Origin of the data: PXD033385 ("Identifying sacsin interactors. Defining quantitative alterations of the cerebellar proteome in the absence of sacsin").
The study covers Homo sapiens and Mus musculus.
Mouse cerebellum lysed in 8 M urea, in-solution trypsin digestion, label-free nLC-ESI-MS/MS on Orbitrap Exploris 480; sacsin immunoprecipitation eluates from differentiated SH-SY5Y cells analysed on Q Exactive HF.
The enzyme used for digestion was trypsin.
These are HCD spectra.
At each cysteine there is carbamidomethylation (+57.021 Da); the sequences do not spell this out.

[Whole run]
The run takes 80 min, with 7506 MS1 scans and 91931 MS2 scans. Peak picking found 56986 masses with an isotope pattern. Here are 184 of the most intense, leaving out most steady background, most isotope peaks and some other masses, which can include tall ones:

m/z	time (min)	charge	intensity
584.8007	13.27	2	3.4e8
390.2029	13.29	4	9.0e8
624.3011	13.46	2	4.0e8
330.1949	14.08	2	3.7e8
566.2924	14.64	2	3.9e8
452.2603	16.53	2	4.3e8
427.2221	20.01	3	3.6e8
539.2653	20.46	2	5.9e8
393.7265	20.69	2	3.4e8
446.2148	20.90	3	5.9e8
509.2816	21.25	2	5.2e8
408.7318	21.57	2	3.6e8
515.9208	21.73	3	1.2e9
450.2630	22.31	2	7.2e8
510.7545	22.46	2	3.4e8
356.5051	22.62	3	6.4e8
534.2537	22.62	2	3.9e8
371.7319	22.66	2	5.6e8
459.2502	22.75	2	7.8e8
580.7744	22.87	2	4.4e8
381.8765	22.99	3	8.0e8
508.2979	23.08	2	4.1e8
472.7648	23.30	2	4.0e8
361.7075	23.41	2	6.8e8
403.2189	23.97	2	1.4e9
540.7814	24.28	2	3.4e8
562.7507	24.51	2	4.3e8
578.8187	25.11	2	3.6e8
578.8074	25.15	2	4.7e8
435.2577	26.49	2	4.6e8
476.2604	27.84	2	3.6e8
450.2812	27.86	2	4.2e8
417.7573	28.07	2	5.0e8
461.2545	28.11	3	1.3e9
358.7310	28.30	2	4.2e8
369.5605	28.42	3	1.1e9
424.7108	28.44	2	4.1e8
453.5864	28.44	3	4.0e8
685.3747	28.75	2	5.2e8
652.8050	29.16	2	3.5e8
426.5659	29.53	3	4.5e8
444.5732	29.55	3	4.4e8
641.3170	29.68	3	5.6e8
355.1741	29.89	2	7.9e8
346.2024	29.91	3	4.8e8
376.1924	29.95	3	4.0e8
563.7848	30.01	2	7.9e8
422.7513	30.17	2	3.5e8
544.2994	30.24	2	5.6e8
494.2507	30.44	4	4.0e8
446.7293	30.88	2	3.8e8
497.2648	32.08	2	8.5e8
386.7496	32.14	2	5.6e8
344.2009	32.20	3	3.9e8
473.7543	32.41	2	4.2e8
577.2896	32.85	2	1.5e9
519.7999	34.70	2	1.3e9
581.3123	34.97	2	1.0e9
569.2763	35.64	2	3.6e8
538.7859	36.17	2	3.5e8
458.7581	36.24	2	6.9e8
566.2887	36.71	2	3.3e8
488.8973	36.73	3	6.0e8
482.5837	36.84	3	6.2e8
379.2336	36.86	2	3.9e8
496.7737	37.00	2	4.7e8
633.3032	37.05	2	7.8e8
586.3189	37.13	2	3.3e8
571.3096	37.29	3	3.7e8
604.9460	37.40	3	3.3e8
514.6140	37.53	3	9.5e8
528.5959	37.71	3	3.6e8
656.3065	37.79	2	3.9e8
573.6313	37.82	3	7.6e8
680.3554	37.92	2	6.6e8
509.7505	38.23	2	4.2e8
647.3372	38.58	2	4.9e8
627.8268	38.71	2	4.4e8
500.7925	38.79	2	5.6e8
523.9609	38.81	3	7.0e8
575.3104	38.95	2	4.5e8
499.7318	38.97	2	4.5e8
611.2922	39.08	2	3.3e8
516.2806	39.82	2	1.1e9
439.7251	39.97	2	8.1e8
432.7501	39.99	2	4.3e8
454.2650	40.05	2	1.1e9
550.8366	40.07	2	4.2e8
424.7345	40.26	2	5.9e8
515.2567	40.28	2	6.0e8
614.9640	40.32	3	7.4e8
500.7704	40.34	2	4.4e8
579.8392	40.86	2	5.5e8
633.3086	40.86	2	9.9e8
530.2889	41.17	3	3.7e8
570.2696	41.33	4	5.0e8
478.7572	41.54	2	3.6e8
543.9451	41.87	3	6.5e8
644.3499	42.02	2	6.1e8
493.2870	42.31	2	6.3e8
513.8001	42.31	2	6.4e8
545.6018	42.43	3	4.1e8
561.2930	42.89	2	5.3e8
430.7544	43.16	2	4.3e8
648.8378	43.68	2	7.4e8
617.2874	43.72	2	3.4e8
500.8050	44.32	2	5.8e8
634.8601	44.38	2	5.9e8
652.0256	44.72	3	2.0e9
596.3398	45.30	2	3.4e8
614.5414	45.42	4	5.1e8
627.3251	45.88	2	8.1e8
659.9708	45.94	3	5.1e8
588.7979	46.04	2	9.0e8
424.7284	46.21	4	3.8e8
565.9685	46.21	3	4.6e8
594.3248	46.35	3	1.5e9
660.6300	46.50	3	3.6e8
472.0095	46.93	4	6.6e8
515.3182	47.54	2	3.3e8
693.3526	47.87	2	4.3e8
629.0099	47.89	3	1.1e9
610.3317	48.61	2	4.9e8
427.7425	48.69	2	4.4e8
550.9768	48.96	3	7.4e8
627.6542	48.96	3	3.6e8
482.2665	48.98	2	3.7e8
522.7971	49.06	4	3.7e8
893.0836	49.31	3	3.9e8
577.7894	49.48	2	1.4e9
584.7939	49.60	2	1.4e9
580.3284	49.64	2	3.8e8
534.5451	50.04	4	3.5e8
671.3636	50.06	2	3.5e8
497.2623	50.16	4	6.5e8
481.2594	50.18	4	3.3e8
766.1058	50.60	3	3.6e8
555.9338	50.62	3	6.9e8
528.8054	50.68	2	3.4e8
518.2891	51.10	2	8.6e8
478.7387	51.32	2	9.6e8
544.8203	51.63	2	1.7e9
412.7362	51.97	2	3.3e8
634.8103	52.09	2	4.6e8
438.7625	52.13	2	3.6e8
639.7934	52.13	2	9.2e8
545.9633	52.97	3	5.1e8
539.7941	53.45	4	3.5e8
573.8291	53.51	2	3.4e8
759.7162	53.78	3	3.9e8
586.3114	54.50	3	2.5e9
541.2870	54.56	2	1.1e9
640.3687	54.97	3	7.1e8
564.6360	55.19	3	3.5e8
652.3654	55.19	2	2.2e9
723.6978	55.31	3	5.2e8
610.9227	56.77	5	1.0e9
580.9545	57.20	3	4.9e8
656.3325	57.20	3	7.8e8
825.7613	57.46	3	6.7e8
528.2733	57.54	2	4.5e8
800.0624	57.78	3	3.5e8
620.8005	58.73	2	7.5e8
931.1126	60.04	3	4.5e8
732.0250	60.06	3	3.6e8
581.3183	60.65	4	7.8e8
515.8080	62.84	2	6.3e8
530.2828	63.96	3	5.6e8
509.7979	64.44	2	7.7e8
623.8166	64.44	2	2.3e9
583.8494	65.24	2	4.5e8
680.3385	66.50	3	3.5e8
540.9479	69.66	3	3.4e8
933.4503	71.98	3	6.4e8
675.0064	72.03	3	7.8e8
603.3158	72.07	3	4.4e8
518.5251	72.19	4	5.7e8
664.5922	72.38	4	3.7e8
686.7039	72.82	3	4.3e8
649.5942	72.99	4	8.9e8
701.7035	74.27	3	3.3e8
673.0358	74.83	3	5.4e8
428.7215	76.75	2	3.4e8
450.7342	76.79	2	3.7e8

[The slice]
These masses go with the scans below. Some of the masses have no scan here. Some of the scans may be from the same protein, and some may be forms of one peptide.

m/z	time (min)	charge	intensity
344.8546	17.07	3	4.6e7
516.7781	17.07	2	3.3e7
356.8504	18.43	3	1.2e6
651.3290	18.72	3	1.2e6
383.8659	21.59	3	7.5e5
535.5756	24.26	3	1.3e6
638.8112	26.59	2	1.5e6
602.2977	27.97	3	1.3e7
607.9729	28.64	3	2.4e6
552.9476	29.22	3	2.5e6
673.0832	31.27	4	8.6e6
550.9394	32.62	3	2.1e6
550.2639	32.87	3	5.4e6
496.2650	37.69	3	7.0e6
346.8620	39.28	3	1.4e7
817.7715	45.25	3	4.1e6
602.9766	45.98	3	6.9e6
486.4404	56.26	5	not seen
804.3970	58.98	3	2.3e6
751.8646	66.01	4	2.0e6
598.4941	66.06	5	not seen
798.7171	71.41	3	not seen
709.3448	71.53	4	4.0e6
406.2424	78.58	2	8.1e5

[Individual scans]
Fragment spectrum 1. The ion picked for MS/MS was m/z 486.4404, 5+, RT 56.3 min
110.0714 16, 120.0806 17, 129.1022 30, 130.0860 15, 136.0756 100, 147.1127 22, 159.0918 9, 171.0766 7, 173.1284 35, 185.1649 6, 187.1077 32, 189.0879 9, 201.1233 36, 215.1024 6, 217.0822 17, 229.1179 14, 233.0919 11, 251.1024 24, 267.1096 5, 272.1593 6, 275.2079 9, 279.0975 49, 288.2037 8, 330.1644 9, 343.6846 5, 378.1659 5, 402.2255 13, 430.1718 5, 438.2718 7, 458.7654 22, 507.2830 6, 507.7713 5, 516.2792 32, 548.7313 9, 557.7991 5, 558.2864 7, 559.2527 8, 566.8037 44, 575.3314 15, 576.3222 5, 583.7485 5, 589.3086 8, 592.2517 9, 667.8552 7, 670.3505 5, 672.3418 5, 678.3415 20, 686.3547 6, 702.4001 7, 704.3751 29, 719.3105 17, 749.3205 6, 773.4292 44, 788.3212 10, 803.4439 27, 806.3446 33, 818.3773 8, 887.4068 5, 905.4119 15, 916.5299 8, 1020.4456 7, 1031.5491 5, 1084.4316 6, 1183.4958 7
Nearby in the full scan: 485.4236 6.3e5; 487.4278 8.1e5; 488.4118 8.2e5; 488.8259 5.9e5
Fragment ions: [(147.1127, "y1"), (275.2079, "y2"), (438.2718, "y3"), (575.3314, "y4"), (704.3751, "y5"), (803.4439, "y6"), (402.2255, "y6²⁺"), (916.5299, "y7"), (458.7654, "y7²⁺"), (1031.5491, "y8"), (516.2792, "y8²⁺"), (566.8037, "y9²⁺"), (279.0975, "b2"), (378.1659, "b3"), (548.7313, "b10²⁺"), (1183.4958, "b11"), (592.2517, "b11²⁺"), (129.1022, "y1-H2O"), (130.0860, "y1-NH3"), (686.3547, "y5-H2O"), (343.6846, "y5-H2O²⁺"), (507.2830, "y8-H2O²⁺"), (507.7713, "y8-NH3²⁺"), (557.7991, "y9-H2O²⁺"), (558.2864, "y9-NH3²⁺"), (583.7485, "b11-NH3²⁺"), (251.1024, "a2"), (173.1284, "int(SL-CO)"), (187.1077, "int(DV-CO)"), (189.0879, "int(TD-CO)"), (201.1233, "int(SL)"), (215.1024, "int(DV)"), (217.0822, "int(TD)"), (229.1179, "int(DL)"), (267.1096, "int(EH)"), (330.1644, "int(LTD)"), (430.1718, "int(EHY)"), (110.0714, "immonium H"), (120.0806, "immonium F"), (136.0756, "immonium Y")]
Suggested sequence: YDVGGGERFDSLTDLVEHYKK
Chance of being right: 99%
Lower-ranked matches: none

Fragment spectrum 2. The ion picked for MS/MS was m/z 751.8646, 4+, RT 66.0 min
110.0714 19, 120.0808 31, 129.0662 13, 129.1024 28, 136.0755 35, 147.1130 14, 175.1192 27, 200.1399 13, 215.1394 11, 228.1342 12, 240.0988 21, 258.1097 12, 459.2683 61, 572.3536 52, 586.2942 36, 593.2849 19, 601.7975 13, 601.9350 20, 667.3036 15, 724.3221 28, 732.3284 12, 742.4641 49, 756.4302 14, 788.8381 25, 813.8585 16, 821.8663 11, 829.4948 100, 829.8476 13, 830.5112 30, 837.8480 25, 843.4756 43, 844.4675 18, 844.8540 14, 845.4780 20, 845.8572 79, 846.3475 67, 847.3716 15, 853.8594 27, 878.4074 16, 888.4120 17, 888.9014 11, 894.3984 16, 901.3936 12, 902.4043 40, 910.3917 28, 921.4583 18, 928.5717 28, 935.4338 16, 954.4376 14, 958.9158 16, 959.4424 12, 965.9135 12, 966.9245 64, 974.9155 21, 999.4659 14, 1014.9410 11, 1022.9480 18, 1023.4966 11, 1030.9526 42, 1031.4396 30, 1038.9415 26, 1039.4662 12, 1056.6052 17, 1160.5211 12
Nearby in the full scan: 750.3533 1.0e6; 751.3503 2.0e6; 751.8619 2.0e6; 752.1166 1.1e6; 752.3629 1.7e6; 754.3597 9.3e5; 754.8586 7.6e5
Fragment ions: [(175.1192, "y1"), (459.2683, "y4"), (572.3536, "y5"), (742.4641, "y7"), (829.4948, "y8"), (928.5717, "y9"), (1056.6052, "y10"), (586.2942, "b5"), (593.2849, "b10²⁺"), (853.8594, "b14²⁺"), (910.3917, "b15²⁺"), (974.9155, "b16²⁺"), (1038.9415, "b17²⁺"), (1160.5211, "b20²⁺"), (120.0808, "b2-NH3²⁺"), (844.8540, "b14-H2O²⁺"), (901.3936, "b15-H2O²⁺"), (965.9135, "b16-H2O²⁺")]
Suggested sequence: RVTNDARENEM(+31.99)DENLEQVSGIIGNLR
Chance of being right: 35%
Lower-ranked matches: none

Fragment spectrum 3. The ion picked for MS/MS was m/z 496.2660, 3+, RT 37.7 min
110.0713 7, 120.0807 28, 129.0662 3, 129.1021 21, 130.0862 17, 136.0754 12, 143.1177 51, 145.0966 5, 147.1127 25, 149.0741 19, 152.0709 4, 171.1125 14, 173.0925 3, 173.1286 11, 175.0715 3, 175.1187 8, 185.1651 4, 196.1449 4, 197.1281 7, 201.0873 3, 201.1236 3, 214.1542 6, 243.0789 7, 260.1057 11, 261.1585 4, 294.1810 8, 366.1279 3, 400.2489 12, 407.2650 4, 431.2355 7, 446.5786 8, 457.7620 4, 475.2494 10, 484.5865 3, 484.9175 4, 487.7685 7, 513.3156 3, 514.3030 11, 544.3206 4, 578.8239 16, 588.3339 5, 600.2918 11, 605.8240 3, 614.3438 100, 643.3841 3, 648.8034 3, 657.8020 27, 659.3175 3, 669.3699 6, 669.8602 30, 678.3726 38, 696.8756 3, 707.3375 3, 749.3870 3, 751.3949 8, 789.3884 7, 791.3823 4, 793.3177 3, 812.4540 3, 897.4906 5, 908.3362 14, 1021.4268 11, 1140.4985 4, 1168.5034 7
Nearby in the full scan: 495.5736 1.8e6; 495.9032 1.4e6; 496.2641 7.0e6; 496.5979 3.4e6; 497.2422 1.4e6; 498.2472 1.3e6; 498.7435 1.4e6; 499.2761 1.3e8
Fragment ions: [(175.1187, "y1"), (431.2355, "y4"), (544.3206, "y5"), (643.3841, "y6"), (400.2489, "y7²⁺"), (457.7620, "y8²⁺"), (514.3030, "y9²⁺"), (578.8239, "y10²⁺"), (614.3438, "y11²⁺"), (678.3726, "y12²⁺"), (260.1057, "b2"), (897.4906, "y8-NH3"), (605.8240, "y11-NH3²⁺"), (669.3699, "y12-H2O²⁺"), (669.8602, "y12-NH3²⁺"), (243.0789, "b2-NH3")]
Suggested sequence: MQAEIDRVIGQAR
Chance of being right: 99%
Lower-ranked matches: none

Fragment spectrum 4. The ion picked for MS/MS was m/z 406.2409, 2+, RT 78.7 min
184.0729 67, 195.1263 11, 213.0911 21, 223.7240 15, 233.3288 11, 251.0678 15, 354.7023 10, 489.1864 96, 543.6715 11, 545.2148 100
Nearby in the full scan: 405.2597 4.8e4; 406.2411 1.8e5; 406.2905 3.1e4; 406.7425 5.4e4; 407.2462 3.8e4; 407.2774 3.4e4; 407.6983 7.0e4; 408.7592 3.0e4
Fragment ions: -
Suggested sequence: not identified

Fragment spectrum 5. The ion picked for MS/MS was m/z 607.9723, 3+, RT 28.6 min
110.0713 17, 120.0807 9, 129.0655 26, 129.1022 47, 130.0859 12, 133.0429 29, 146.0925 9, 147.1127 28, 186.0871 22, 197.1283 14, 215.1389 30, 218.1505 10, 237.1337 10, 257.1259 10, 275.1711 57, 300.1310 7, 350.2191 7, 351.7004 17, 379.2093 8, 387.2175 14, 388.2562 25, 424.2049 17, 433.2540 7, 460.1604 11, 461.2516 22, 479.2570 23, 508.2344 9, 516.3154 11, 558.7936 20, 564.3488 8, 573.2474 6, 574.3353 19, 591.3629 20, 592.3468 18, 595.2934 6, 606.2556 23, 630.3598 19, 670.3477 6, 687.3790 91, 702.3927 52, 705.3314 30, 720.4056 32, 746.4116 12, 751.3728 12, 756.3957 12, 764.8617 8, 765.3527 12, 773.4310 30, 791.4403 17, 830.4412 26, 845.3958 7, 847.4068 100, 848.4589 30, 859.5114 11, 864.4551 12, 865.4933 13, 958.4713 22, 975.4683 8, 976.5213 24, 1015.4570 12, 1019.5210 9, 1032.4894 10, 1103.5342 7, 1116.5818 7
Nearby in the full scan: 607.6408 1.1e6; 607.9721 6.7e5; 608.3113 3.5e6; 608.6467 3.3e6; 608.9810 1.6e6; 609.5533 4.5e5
Fragment ions: [(147.1127, "y1"), (746.4116, "y6"), (859.5114, "y7"), (1019.5210, "y8"), (1116.5818, "y9"), (558.7936, "y9²⁺"), (606.2556, "b5"), (705.3314, "b6"), (129.1022, "y1-H2O"), (130.0859, "y1-NH3"), (133.0429, "immonium C(cam)")]
Suggested sequence: NRYGDVPCLDQTRVK isolated at M+1
Chance of being right: 90%
Lower-ranked matches: none

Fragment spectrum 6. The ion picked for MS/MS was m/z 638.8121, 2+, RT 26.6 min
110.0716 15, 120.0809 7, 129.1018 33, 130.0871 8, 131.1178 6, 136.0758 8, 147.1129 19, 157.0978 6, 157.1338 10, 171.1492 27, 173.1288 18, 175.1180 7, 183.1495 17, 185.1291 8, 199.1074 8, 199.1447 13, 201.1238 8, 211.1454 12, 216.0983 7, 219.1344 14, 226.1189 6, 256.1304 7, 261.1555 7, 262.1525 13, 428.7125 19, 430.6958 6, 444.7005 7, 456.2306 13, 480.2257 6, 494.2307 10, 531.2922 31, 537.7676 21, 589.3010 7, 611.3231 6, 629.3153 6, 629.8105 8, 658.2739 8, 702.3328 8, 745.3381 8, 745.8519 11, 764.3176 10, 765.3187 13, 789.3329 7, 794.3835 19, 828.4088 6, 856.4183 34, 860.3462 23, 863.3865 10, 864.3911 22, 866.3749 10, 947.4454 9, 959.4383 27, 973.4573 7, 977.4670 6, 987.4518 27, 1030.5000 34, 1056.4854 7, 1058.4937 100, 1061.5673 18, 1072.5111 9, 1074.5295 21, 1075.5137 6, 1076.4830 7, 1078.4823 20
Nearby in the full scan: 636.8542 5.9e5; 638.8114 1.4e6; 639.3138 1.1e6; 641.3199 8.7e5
Fragment ions: [(219.1344, "y2"), (1078.4823, "y9"), (199.1447, "b2"), (856.4183, "b7"), (428.7125, "b7²⁺"), (987.4518, "b8"), (494.2307, "b8²⁺"), (1058.4937, "b9"), (201.1238, "y2-H2O"), (171.1492, "a2"), (1030.5000, "a9"), (629.8105, "prec-H2O²⁺")]
Suggested sequence: VVDEREQMAIS
Chance of being right: 50%
Lower-ranked matches: none

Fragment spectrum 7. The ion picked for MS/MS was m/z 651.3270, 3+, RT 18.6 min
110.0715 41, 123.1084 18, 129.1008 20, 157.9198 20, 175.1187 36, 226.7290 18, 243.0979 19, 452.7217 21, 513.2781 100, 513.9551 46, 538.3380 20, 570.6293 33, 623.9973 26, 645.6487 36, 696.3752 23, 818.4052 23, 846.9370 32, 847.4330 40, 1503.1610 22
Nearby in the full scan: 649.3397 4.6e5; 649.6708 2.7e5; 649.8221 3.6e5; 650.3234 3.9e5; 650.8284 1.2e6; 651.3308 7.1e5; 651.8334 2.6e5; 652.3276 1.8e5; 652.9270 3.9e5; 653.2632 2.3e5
Fragment ions: -
Suggested sequence: no peptide assigned

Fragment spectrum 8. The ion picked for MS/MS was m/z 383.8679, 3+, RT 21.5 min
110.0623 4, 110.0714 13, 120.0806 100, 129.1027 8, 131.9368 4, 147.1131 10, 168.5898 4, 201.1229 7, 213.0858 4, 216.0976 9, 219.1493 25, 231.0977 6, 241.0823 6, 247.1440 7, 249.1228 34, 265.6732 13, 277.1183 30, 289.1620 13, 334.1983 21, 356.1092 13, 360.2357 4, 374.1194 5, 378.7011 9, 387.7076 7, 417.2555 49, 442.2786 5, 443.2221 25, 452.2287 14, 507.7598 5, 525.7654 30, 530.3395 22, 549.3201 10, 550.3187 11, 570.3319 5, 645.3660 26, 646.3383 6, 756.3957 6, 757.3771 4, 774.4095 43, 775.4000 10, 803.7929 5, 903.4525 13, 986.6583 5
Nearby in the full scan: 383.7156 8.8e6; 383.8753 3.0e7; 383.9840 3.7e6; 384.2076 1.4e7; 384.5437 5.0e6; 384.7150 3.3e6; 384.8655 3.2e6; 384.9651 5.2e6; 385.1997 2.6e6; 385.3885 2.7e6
Fragment ions: [(147.1131, "y1"), (360.2357, "y3"), (417.2555, "y4"), (530.3395, "y5"), (265.6732, "y5²⁺"), (645.3660, "y6"), (774.4095, "y7"), (387.7076, "y7²⁺"), (903.4525, "y8"), (452.2287, "y8²⁺"), (525.7654, "y9²⁺"), (247.1440, "b2"), (129.1027, "y1-H2O"), (756.3957, "y7-H2O"), (757.3771, "y7-NH3"), (378.7011, "y7-H2O²⁺"), (443.2221, "y8-H2O²⁺"), (219.1493, "a2"), (249.1228, "int(FE-CO)"), (277.1183, "int(FE)"), (356.1092, "int(EED-H2O)"), (374.1194, "int(EED)"), (120.0806, "immonium F")]
Suggested sequence: VFEEDIGGRK
Chance of being right: 99%
Lower-ranked matches: none

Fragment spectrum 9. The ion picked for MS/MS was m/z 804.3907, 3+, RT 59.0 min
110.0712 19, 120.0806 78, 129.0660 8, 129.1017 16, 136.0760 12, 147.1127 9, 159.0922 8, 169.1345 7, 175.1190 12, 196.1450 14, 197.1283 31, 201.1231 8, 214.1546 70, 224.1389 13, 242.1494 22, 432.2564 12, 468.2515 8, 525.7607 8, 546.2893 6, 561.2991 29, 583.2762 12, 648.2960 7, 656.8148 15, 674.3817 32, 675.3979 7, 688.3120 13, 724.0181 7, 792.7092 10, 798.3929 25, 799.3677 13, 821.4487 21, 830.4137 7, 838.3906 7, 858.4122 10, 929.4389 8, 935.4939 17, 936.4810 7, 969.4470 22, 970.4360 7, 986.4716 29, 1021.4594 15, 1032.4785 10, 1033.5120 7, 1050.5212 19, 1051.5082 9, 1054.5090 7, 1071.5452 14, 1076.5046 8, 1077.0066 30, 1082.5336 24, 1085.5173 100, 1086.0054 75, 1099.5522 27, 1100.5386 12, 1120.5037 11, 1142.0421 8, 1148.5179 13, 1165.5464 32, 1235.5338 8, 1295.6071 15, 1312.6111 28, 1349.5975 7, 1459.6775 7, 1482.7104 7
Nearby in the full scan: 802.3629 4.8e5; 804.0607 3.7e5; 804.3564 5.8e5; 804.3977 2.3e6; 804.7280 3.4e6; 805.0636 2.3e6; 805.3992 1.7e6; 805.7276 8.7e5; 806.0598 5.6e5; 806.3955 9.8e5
Fragment ions: [(147.1127, "y1"), (432.2564, "y3"), (561.2991, "y4"), (674.3817, "y5"), (821.4487, "y6"), (935.4939, "y7"), (468.2515, "y7²⁺"), (1050.5212, "y8"), (525.7607, "y8²⁺"), (1165.5464, "y9"), (583.2762, "y9²⁺"), (1312.6111, "y10"), (656.8148, "y10²⁺"), (1482.7104, "y12"), (799.3677, "y13²⁺"), (1085.5173, "y18²⁺"), (1142.0421, "y19²⁺"), (242.1494, "b2"), (929.4389, "b8"), (986.4716, "b9"), (1099.5522, "b10"), (129.1017, "y1-H2O"), (1148.5179, "y9-NH3"), (648.2960, "y10-NH3²⁺"), (1076.5046, "y18-H2O²⁺"), (1077.0066, "y18-NH3²⁺"), (224.1389, "b2-H2O"), (969.4470, "b9-NH3"), (1082.5336, "b10-NH3"), (214.1546, "a2"), (798.3929, "prec-H2O³⁺"), (120.0806, "immonium F")]
Suggested sequence: QLPFRGDDGIFDDNFIEERK
Chance of being right: 99%
Lower-ranked matches: none

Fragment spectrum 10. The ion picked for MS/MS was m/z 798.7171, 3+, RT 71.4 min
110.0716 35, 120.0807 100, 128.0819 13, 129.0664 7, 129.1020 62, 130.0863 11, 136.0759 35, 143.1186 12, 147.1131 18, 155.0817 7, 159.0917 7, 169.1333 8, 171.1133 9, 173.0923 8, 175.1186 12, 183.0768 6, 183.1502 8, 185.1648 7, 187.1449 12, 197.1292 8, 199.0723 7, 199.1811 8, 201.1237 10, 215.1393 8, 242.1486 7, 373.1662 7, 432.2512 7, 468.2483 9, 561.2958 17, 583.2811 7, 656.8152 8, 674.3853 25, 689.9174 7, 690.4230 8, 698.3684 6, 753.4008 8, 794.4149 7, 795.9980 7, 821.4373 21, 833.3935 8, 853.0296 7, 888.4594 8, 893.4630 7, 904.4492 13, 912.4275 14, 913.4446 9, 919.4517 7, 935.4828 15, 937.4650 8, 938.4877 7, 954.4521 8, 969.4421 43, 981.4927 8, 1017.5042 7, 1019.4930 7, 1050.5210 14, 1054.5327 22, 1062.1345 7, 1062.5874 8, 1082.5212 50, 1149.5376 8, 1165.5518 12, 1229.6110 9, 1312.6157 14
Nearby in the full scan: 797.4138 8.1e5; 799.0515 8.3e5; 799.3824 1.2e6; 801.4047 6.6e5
Against scan 9, the neutral mass is about 17.02 Da lighter. Recurring here: scan 9's y6, y7, y7²⁺, y8, y9, y9²⁺, y10 and y10²⁺. Shifted by that mass: scan 9's b8 to 912.4275, b9 to 969.4421, b10 to 1082.5212.
Fragment ions: [(147.1131, "y1"), (432.2512, "y3"), (561.2958, "y4"), (674.3853, "y5"), (821.4373, "y6"), (935.4828, "y7"), (468.2483, "y7²⁺"), (1050.5210, "y8"), (1165.5518, "y9"), (583.2811, "y9²⁺"), (1312.6157, "y10"), (656.8152, "y10²⁺"), (912.4275, "b8"), (969.4421, "b9"), (1082.5212, "b10"), (1229.6110, "b11"), (129.1020, "y1-H2O"), (130.0863, "y1-NH3"), (954.4521, "y16-H2O²⁺"), (197.1292, "a2"), (1054.5327, "a10"), (143.1186, "int(GI-CO)"), (171.1133, "int(GI)"), (120.0807, "immonium F")]
Suggested sequence: (-17.03)-QLPFRGDDGIFDDNFIEERK
Chance of being right: 99%
Lower-ranked matches: none

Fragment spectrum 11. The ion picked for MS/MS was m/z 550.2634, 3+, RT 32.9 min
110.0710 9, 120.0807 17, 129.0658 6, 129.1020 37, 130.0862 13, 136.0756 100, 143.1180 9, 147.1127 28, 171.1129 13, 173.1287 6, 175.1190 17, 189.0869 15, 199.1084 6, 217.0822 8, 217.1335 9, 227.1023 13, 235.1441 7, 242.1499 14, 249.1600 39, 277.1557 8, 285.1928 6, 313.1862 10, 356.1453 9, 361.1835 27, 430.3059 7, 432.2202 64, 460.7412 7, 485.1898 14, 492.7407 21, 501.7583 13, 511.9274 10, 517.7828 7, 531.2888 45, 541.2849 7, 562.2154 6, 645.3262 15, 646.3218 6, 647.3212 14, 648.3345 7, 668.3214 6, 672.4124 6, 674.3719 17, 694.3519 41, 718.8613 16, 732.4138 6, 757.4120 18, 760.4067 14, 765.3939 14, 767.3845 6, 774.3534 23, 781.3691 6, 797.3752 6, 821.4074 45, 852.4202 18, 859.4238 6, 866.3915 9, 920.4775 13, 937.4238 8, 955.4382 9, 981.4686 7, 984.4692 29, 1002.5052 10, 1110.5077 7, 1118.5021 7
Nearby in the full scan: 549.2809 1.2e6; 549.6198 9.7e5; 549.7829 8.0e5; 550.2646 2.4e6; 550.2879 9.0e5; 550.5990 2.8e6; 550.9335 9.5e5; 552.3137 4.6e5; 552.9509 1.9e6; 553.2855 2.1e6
Fragment ions: [(175.1190, "y1"), (361.1835, "y3"), (432.2202, "y4"), (531.2888, "y5"), (694.3519, "y6"), (765.3939, "y7"), (852.4202, "y8"), (981.4686, "y9"), (1110.5077, "y10"), (171.1129, "b2"), (242.1499, "b3"), (313.1862, "b4"), (668.3214, "b7"), (797.3752, "b8"), (955.4382, "b10"), (1118.5021, "b11"), (866.3915, "b9-H2O"), (937.4238, "b10-H2O"), (143.1180, "a2"), (285.1928, "a4"), (129.0658, "int(GA)"), (189.0869, "int(ES-CO)"), (199.1084, "int(PE-CO)"), (217.0822, "int(ES)"), (227.1023, "int(PE)"), (356.1453, "int(PEE)"), (485.1898, "int(PEEE)"), (136.0756, "immonium Y")]
Suggested sequence: LGAAPEEESAYVAGER
Chance of being right: 99%
Lower-ranked matches: none

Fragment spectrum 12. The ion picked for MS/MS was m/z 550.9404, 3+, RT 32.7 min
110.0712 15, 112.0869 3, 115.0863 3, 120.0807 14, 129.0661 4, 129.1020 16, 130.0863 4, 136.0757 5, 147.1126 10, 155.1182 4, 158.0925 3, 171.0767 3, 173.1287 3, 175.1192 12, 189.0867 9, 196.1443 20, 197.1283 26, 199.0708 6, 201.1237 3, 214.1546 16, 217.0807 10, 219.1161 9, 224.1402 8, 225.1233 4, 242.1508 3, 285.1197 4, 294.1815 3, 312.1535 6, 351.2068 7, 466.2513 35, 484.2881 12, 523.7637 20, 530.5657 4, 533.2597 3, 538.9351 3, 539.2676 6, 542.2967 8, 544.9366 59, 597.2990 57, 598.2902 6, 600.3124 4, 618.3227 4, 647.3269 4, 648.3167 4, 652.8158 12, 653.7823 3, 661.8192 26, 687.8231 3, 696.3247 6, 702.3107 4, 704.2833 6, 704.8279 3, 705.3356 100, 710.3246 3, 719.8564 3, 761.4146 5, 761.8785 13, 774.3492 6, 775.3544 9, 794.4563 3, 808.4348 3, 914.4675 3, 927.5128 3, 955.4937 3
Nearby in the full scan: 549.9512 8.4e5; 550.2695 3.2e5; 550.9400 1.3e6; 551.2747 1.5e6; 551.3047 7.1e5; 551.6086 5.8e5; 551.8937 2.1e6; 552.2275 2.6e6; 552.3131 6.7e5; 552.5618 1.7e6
Fragment ions: [(175.1192, "y1"), (351.2068, "y5²⁺"), (466.2513, "y7²⁺"), (523.7637, "y8²⁺"), (597.2990, "y9²⁺"), (661.8192, "y10²⁺"), (705.3356, "y11²⁺"), (761.8785, "y12²⁺"), (242.1508, "b2"), (158.0925, "y1-NH3"), (914.4675, "y7-NH3"), (652.8158, "y10-H2O²⁺"), (696.3247, "y11-H2O²⁺"), (224.1402, "b2-H2O"), (225.1233, "b2-NH3"), (312.1535, "b3-NH3"), (702.3107, "b6-H2O"), (214.1546, "a2"), (544.9366, "prec-H2O³⁺"), (173.1287, "int(LS-CO)"), (189.0867, "int(SE-CO)"), (199.0708, "int(SE-H2O)"), (201.1237, "int(LS)"), (217.0807, "int(SE)"), (112.0869, "immonium R-NH3"), (120.0807, "immonium F")]
Suggested sequence: QLSEFDTEREQLR
Chance of being right: 99%
Lower-ranked matches: none

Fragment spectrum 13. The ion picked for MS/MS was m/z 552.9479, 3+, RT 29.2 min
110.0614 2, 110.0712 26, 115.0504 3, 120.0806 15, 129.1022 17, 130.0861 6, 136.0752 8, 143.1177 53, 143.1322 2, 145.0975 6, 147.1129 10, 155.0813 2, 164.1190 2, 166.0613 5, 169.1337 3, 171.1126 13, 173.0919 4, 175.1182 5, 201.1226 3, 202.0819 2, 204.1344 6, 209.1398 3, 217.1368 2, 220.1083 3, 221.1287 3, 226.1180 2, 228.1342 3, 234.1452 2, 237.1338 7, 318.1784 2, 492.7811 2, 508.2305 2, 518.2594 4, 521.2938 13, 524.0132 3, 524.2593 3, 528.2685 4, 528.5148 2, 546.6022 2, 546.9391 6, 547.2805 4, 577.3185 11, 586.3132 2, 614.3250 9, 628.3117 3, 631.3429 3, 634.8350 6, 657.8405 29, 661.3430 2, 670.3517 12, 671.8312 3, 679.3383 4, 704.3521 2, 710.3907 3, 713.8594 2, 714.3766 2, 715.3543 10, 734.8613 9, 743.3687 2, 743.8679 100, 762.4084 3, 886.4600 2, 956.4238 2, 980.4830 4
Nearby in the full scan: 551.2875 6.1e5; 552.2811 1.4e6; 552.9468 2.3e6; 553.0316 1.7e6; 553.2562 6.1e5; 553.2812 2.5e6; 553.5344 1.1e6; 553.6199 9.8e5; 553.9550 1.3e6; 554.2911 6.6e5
Fragment ions: [(175.1182, "y1"), (492.7811, "y9²⁺"), (521.2938, "y10²⁺"), (614.3250, "y12²⁺"), (657.8405, "y13²⁺"), (715.3543, "y14²⁺"), (743.8679, "y15²⁺"), (171.1126, "b2"), (228.1342, "b3"), (714.3766, "y7-NH3"), (734.8613, "y15-H2O²⁺"), (143.1177, "a2"), (546.9391, "prec-H2O³⁺"), (155.0813, "int(GP)")]
Suggested sequence: GLGDSGEGPRAEGLVSR
Chance of being right: 90%
Lower-ranked matches: none

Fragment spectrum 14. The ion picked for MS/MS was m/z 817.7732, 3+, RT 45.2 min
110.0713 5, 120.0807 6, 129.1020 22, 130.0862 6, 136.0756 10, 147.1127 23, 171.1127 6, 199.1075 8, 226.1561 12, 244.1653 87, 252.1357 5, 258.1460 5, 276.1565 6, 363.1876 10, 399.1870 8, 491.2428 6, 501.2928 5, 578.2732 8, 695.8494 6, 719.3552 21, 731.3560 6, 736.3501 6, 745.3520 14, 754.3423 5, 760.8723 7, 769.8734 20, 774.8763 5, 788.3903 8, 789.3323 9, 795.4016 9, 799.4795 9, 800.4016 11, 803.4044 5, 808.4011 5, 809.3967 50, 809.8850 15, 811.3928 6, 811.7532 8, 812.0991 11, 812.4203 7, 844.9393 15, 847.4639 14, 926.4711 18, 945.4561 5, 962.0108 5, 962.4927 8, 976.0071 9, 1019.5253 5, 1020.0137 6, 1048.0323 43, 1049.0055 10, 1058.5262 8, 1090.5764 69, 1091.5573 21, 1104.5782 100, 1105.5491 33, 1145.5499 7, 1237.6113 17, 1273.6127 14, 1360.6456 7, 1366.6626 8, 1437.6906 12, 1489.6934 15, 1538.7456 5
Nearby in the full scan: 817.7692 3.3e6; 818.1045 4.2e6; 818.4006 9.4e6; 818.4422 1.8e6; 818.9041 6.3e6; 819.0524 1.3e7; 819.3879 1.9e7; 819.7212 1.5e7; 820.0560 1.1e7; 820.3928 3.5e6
Fragment ions: [(147.1127, "y1"), (244.1653, "y2"), (788.3903, "b15²⁺"), (844.9393, "b16²⁺"), (926.4711, "b17²⁺"), (976.0071, "b18²⁺"), (1019.5253, "b19²⁺"), (1048.0323, "b20²⁺"), (1104.5782, "b21²⁺"), (129.1020, "y1-H2O"), (130.0862, "y1-NH3"), (226.1561, "y2-H2O"), (812.0991, "prec-NH3³⁺"), (258.1460, "int(SGL)"), (136.0756, "immonium Y")]
Suggested sequence: VSYARPSSASIRDANLYVSGLPK
Chance of being right: 90%
Lower-ranked matches: none

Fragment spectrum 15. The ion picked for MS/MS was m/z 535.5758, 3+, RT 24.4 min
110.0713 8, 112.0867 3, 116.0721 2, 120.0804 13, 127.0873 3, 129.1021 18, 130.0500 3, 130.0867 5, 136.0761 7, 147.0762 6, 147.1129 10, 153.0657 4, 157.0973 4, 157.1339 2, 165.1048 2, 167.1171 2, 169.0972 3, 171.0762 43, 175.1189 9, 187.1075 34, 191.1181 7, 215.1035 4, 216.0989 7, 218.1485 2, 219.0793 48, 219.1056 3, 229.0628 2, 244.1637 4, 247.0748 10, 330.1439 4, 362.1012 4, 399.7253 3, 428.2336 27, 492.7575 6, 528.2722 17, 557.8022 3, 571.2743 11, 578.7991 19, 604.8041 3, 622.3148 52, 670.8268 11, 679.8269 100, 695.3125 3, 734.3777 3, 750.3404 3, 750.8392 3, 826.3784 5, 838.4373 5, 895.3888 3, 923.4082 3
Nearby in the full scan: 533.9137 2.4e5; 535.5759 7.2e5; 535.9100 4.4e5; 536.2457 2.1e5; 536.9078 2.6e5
Fragment ions: [(175.1189, "y1"), (399.7253, "y6²⁺"), (428.2336, "y7²⁺"), (492.7575, "y8²⁺"), (528.2722, "y9²⁺"), (578.7991, "y10²⁺"), (622.3148, "y11²⁺"), (679.8269, "y12²⁺"), (247.0748, "b2"), (362.1012, "b3"), (571.2743, "y4-NH3"), (838.4373, "y7-NH3"), (670.8268, "y12-H2O²⁺"), (229.0628, "b2-H2O"), (219.0793, "a2"), (112.0867, "immonium R-NH3")]
Suggested sequence: DMDSTAEGPIPCRR
Chance of being right: 99%
Lower-ranked matches: none

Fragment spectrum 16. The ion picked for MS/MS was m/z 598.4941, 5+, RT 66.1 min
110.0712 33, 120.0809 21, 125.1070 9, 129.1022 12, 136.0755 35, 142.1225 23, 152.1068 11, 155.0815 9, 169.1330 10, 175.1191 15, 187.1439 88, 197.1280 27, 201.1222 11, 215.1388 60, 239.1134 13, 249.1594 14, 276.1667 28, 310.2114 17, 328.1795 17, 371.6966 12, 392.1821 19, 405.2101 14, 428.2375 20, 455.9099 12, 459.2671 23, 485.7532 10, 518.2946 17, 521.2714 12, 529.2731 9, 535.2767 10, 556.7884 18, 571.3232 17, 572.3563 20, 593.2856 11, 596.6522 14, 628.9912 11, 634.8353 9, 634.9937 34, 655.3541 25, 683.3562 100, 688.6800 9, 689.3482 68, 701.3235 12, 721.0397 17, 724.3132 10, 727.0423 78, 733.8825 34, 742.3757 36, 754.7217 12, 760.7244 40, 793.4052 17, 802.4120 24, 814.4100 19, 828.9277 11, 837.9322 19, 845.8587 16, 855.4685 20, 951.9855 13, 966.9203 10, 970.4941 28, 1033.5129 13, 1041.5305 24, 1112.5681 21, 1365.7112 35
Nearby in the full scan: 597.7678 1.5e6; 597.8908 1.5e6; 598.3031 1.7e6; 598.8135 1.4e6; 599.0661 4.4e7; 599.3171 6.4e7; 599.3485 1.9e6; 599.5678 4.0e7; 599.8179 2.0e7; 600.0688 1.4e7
Fragment ions: [(175.1191, "y1"), (459.2671, "y4"), (572.3563, "y5"), (828.9277, "y15²⁺"), (593.2856, "b10²⁺"), (724.3132, "b12²⁺"), (845.8587, "b14²⁺"), (966.9203, "b16²⁺"), (120.0809, "b2-NH3²⁺")]
Suggested sequence: RVTNDARENEM(+15.99)DENLEQVSGIIGNLR
Chance of being right: 90%
Lower-ranked matches: none
Probably co-isolated: LTLYDIAHTPGVAADLSHIETR (4+, m/z 599.06): b2 215.1388, y2 276.1667, y3 405.2101, y4 518.2946, y5 655.3541, y7 855.4685, y8 970.4941, y9 1041.5305, y10 1112.5681, y13 1365.7112

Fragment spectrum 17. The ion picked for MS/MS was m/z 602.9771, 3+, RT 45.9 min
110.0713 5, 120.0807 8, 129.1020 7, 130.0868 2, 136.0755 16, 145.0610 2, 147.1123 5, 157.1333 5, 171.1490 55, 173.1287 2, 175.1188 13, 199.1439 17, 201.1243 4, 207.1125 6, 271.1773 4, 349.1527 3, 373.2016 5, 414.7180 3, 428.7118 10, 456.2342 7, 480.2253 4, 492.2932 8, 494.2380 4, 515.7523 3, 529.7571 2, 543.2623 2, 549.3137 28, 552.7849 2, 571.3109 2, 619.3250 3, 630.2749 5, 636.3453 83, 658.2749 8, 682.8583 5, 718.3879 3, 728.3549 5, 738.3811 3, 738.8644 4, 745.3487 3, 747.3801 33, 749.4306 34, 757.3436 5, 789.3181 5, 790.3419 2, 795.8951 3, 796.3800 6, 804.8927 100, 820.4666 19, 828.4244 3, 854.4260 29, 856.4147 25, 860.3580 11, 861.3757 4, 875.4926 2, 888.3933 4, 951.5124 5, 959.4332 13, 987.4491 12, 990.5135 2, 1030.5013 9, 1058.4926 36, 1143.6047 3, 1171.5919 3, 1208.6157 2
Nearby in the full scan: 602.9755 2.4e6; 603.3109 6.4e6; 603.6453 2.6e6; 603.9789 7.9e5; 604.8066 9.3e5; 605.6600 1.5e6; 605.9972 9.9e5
Fragment ions: [(175.1188, "y1"), (492.2932, "y4"), (549.3137, "y5"), (636.3453, "y6"), (749.4306, "y7"), (820.4666, "y8"), (951.5124, "y9"), (1208.6157, "y11"), (682.8583, "y12²⁺"), (747.3801, "y13²⁺"), (804.8927, "y14²⁺"), (854.4260, "y15²⁺"), (199.1439, "b2"), (728.3549, "b6"), (856.4147, "b7"), (428.7118, "b7²⁺"), (987.4491, "b8"), (1058.4926, "b9"), (271.1773, "y2-NH3"), (619.3250, "y6-NH3"), (738.3811, "y13-H2O²⁺"), (738.8644, "y13-NH3²⁺"), (795.8951, "y14-H2O²⁺"), (796.3800, "y14-NH3²⁺"), (171.1490, "a2"), (828.4244, "a7"), (1030.5013, "a9"), (145.0610, "int(SG)"), (173.1287, "int(IS-CO)"), (201.1243, "int(IS)"), (349.1527, "int(SGGF)"), (120.0807, "immonium F")]
Suggested sequence: VVDEREQMAISGGFIR
Chance of being right: 99%
Lower-ranked matches: none

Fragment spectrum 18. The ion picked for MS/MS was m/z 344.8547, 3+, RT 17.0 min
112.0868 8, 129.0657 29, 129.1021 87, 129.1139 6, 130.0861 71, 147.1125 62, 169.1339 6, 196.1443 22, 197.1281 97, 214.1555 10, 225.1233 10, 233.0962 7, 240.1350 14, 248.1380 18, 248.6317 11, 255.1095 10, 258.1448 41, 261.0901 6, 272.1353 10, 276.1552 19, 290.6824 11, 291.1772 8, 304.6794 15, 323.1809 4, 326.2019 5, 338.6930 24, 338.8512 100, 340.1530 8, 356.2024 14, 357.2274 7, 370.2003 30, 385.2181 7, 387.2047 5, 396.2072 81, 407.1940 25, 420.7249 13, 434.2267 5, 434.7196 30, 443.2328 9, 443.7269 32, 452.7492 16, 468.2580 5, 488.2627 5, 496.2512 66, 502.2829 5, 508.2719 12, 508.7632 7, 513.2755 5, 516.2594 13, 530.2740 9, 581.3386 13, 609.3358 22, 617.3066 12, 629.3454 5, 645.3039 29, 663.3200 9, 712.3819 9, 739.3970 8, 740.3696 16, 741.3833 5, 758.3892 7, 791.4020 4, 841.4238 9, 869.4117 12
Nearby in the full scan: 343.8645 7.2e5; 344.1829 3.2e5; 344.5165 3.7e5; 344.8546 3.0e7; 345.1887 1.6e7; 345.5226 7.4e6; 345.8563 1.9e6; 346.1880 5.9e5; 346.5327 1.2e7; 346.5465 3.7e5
Fragment ions: [(147.1125, "y1"), (276.1552, "y2"), (407.1940, "y3"), (338.6930, "y5²⁺"), (791.4020, "y6"), (396.2072, "y6²⁺"), (452.7492, "y7²⁺"), (513.2755, "b4"), (443.7269, "b7²⁺"), (129.1021, "y1-H2O"), (130.0861, "y1-NH3"), (258.1448, "y2-H2O"), (387.2047, "y6-H2O²⁺"), (225.1233, "b2-NH3"), (340.1530, "b3-NH3"), (496.2512, "b4-NH3"), (248.1380, "b4-H2O²⁺"), (248.6317, "b4-NH3²⁺"), (609.3358, "b5-NH3"), (304.6794, "b5-H2O²⁺"), (739.3970, "b6-H2O"), (740.3696, "b6-NH3"), (370.2003, "b6-H2O²⁺"), (869.4117, "b7-NH3"), (434.7196, "b7-H2O²⁺"), (214.1555, "a2"), (338.8512, "prec-H2O³⁺"), (233.0962, "int(ME-CO)"), (261.0901, "int(ME)"), (272.1353, "int(DR)"), (385.2181, "int(IDR)"), (516.2594, "int(DRIM)"), (530.2740, "int(RIME)"), (112.0868, "immonium R-NH3"), (129.1139, "immonium R")]
Suggested sequence: QIDRIMEK
Chance of being right: 99%
Lower-ranked matches: none

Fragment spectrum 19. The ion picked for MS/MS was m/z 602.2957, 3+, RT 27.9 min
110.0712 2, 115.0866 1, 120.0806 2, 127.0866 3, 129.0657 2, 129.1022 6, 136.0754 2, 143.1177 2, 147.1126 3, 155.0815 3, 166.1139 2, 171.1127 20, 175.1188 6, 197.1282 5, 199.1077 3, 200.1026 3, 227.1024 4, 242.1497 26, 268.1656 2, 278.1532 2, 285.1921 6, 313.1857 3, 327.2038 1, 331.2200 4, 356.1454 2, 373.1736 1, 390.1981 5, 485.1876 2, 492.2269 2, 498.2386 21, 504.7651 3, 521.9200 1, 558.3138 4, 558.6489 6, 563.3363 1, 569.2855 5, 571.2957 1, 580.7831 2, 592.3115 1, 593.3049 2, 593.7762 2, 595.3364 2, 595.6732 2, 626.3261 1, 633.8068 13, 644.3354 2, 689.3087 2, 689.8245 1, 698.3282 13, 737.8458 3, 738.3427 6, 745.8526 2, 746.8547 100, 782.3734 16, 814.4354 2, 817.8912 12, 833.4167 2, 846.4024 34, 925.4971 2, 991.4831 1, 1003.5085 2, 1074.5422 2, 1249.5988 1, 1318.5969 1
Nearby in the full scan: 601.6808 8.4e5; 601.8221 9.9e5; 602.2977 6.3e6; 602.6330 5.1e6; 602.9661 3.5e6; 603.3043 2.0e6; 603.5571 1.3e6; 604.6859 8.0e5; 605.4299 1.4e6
Relative to scan 11, the neutral mass is about 156.10 Da heavier. Shared peaks include that scan's b2, b3, b4 and y1.
Fragment ions: [(175.1188, "y1"), (331.2200, "y2"), (166.1139, "y2²⁺"), (504.7651, "y9²⁺"), (569.2855, "y10²⁺"), (633.8068, "y11²⁺"), (698.3282, "y12²⁺"), (746.8547, "y13²⁺"), (782.3734, "y14²⁺"), (521.9200, "y14³⁺"), (817.8912, "y15²⁺"), (846.4024, "y16²⁺"), (171.1127, "b2"), (242.1497, "b3"), (313.1857, "b4"), (571.2957, "y5-NH3"), (737.8458, "y13-H2O²⁺"), (738.3427, "y13-NH3²⁺"), (143.1177, "a2"), (285.1921, "a4"), (129.0657, "int(GA)"), (199.1077, "int(PE-CO)"), (200.1026, "int(GAA)"), (227.1024, "int(PE)"), (356.1454, "int(PEE)"), (485.1876, "int(PEEE)"), (136.0754, "immonium Y")]
Suggested sequence: LGAAPEEESAYVAGERR
Chance of being right: 99%
Lower-ranked matches: none

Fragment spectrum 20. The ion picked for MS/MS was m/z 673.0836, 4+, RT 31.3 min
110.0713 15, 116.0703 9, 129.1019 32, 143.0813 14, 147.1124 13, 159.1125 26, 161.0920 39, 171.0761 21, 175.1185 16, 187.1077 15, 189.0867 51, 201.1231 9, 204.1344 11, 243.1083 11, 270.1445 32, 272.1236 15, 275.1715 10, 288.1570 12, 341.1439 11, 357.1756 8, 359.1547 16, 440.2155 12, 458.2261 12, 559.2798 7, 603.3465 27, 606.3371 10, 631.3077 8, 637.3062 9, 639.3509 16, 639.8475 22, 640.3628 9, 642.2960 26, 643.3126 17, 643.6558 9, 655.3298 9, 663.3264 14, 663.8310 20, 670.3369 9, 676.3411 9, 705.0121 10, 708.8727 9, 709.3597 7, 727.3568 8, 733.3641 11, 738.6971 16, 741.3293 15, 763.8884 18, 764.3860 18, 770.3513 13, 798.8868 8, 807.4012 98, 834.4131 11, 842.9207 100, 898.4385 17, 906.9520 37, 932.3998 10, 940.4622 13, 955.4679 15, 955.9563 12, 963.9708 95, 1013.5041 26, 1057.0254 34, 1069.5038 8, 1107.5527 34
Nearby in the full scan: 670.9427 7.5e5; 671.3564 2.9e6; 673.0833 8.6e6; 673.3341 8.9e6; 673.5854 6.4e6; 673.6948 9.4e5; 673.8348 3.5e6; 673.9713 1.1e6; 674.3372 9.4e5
Fragment ions: [(175.1185, "y1"), (642.2960, "y5"), (770.3513, "y6"), (940.4622, "y8"), (1069.5038, "y9"), (357.1756, "y9³⁺"), (763.8884, "y13²⁺"), (807.4012, "y14²⁺"), (842.9207, "y15²⁺"), (906.9520, "y16²⁺"), (963.9708, "y17²⁺"), (1013.5041, "y18²⁺"), (1057.0254, "y19²⁺"), (705.0121, "y19³⁺"), (1107.5527, "y20²⁺"), (738.6971, "y20³⁺"), (834.4131, "y23³⁺"), (189.0867, "b2"), (798.8868, "y14-NH3²⁺"), (898.4385, "y16-NH3²⁺"), (955.4679, "y17-NH3²⁺"), (171.0761, "b2-H2O"), (272.1236, "b3-H2O"), (359.1547, "b4-H2O"), (458.2261, "b5-H2O"), (559.2798, "b6-H2O"), (161.0920, "a2"), (159.1125, "int(SV-CO)"), (187.1077, "int(SV)"), (201.1231, "int(VT)"), (243.1083, "int(NQ)"), (270.1445, "int(TSV-H2O)"), (288.1570, "int(TSV)"), (110.0713, "immonium H"), (764.3860, "y13²⁺ M+1")]
Suggested sequence: TSTSVTSVNQASTSRLEGLQSENHR
Chance of being right: 99%
Lower-ranked matches: none

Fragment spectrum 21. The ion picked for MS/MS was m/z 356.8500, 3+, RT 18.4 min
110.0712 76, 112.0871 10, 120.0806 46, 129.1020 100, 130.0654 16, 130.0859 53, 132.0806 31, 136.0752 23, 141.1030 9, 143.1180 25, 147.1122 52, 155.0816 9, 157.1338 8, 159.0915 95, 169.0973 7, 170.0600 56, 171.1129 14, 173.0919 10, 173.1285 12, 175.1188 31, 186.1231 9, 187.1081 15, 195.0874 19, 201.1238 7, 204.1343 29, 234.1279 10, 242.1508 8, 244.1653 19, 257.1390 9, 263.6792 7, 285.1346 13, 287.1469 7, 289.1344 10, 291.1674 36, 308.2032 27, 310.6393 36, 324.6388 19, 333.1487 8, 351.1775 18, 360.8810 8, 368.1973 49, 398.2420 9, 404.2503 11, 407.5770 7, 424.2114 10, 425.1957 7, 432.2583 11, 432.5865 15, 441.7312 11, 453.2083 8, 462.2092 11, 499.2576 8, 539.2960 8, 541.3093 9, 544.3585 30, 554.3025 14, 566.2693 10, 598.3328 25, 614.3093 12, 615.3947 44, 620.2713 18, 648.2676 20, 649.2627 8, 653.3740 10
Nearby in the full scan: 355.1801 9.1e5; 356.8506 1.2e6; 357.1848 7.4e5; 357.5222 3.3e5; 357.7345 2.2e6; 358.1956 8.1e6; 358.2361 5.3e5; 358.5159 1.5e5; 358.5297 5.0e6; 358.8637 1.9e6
Fragment ions: [(147.1122, "y1"), (204.1343, "y2"), (291.1674, "y3"), (404.2503, "y4"), (541.3093, "y5"), (598.3328, "y6"), (368.1973, "y7²⁺"), (441.7312, "y8²⁺"), (333.1487, "b5²⁺"), (129.1020, "y1-H2O"), (130.0859, "y1-NH3"), (186.1231, "y2-H2O"), (187.1081, "y2-NH3"), (453.2083, "b3-H2O"), (424.2114, "b7-H2O²⁺"), (351.1775, "prec-NH3³⁺"), (173.1285, "int(LS-CO)"), (195.0874, "int(HG)"), (201.1238, "int(LS)"), (257.1390, "int(FH-CO)"), (285.1346, "int(FH)"), (110.0712, "immonium H"), (120.0806, "immonium F"), (159.0915, "immonium W")]
Suggested sequence: WFHGHLSGK
Chance of being right: 99%
Lower-ranked matches: none

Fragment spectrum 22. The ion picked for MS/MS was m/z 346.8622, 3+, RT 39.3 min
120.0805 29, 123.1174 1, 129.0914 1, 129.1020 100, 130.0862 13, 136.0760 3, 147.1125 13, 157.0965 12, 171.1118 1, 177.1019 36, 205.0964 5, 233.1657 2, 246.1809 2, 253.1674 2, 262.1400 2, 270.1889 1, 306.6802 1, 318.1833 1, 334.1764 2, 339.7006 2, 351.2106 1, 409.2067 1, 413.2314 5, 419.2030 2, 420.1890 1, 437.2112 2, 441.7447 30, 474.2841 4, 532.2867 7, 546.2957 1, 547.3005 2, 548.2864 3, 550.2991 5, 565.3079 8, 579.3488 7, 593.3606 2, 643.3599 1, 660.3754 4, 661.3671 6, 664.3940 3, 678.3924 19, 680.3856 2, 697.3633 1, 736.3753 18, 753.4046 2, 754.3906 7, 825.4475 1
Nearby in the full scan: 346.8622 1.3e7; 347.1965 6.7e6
Fragment ions: [(147.1125, "y1"), (262.1400, "y2"), (409.2067, "y3"), (565.3079, "y4"), (678.3924, "y5"), (339.7006, "y5²⁺"), (413.2314, "y6²⁺"), (441.7447, "y7²⁺"), (157.0965, "b2"), (130.0862, "y1-NH3"), (547.3005, "y4-H2O"), (548.2864, "y4-NH3"), (660.3754, "y5-H2O"), (661.3671, "y5-NH3"), (306.6802, "b6-H2O²⁺"), (129.1020, "a2"), (177.1019, "int(GF-CO)"), (205.0964, "int(GF)"), (318.1833, "int(GFI)"), (419.2030, "int(RFD)"), (474.2841, "int(GFIR)"), (532.2867, "int(IRFD)"), (120.0805, "immonium F")]
Suggested sequence: GVGFIRFDK
Chance of being right: 99%
Lower-ranked matches: none

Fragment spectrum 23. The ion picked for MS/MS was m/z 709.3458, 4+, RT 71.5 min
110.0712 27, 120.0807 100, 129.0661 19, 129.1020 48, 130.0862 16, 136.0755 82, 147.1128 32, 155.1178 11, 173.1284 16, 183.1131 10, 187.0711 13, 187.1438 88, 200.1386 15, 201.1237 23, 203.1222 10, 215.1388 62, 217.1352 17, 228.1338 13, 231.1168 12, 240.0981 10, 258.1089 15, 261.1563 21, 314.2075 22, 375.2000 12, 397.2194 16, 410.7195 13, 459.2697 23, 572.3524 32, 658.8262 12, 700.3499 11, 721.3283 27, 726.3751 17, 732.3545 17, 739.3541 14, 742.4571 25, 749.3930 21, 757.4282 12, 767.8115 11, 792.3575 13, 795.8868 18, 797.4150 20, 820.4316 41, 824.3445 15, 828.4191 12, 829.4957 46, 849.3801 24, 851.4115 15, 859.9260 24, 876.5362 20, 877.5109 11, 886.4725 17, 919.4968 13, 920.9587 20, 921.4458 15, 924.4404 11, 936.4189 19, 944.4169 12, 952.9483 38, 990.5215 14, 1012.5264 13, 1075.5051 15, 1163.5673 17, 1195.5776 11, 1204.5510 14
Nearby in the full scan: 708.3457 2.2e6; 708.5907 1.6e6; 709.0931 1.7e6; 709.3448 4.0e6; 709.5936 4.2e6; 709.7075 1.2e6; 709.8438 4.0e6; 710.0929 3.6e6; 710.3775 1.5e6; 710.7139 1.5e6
Fragment ions: [(147.1128, "y1"), (261.1563, "y2"), (739.3541, "y12²⁺"), (795.8868, "y13²⁺"), (859.9260, "y14²⁺"), (924.4404, "y15²⁺"), (952.9483, "y16²⁺"), (721.3283, "y18³⁺"), (1195.5776, "y20²⁺"), (215.1388, "b2"), (314.2075, "b3"), (129.1020, "y1-H2O"), (130.0862, "y1-NH3"), (851.4115, "y14-NH3²⁺"), (920.9587, "y16-CH4SO²⁺"), (1163.5673, "y20-CH4SO²⁺"), (187.1438, "a2")]
Suggested sequence: TLVMLDEQGEQLERIEEGM(+15.99)DQINK
Chance of being right: 90%
Lower-ranked matches: none

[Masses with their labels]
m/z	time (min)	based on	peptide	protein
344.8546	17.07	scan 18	QIDRIMEK	Snap25
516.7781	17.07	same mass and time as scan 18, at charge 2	QIDRIMEK	Snap25
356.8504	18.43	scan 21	WFHGHLSGK	Ptpn11
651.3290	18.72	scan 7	unknown	-
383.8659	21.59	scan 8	VFEEDIGGRK	Gpd1
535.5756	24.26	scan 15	DMDSTAEGPIPCRR	Dlgap4
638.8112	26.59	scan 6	VVDEREQMAIS (only a guess)	Snap25, if the peptide is right
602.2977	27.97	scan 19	LGAAPEEESAYVAGERR	Nsfl1c
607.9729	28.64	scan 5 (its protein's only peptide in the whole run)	NRYGDVPCLDQTRVK isolated at M+1	Ptpn9 (rests on one peptide)
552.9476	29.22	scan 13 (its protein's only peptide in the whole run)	GLGDSGEGPRAEGLVSR	Asphd1 (rests on one peptide)
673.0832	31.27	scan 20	TSTSVTSVNQASTSRLEGLQSENHR	Gabbr2
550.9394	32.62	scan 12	QLSEFDTEREQLR	Cttnbp2
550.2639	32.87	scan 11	LGAAPEEESAYVAGER	Nsfl1c
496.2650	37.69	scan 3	MQAEIDRVIGQAR	a variant or close relative of Cyp2d22
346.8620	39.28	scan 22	GVGFIRFDK	Elavl3 (or a close relative)
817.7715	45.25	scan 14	VSYARPSSASIRDANLYVSGLPK	Elavl3 (or a close relative)
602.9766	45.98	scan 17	VVDEREQMAISGGFIR	Snap25
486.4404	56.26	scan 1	YDVGGGERFDSLTDLVEHYKK	Ptpn11
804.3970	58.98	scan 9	QLPFRGDDGIFDDNFIEERK	SNX3
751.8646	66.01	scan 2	RVTNDARENEM(+31.99)DENLEQVSGIIGNLR (only a guess)	Snap25, if the peptide is right
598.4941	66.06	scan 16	RVTNDARENEM(+15.99)DENLEQVSGIIGNLR	Snap25
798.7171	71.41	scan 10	(-17.03)-QLPFRGDDGIFDDNFIEERK	SNX3
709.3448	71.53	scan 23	TLVMLDEQGEQLERIEEGM(+15.99)DQINK	Snap25
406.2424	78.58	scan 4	unknown	-

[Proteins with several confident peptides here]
- Scans 1 and 21: 2 peptides of Tyrosine-protein phosphatase non-receptor type 11 (Ptpn11, P35235). These scans cover residues 112-120 and 179-199 of its 593 residues.
- Scans 11 and 19: 2 peptides of NSFL1 cofactor p47 (Nsfl1c, Q9CZ44). These scans cover residues 157-173 of its 370 residues.
- Scans 14 and 22: 2 peptides of ELAV-like protein 3 (Elavl3, Q60900). These scans cover residues 112-134 and 167-175 of its 367 residues. Each could also come from a close relative.
- Scans 16, 17, 18 and 23: 4 peptides of Synaptosomal-associated protein 25 (Snap25, P60879). These scans cover residues 46-69, 120-161 and 177-184 of its 206 residues. Scans 2 and 6 may belong here too.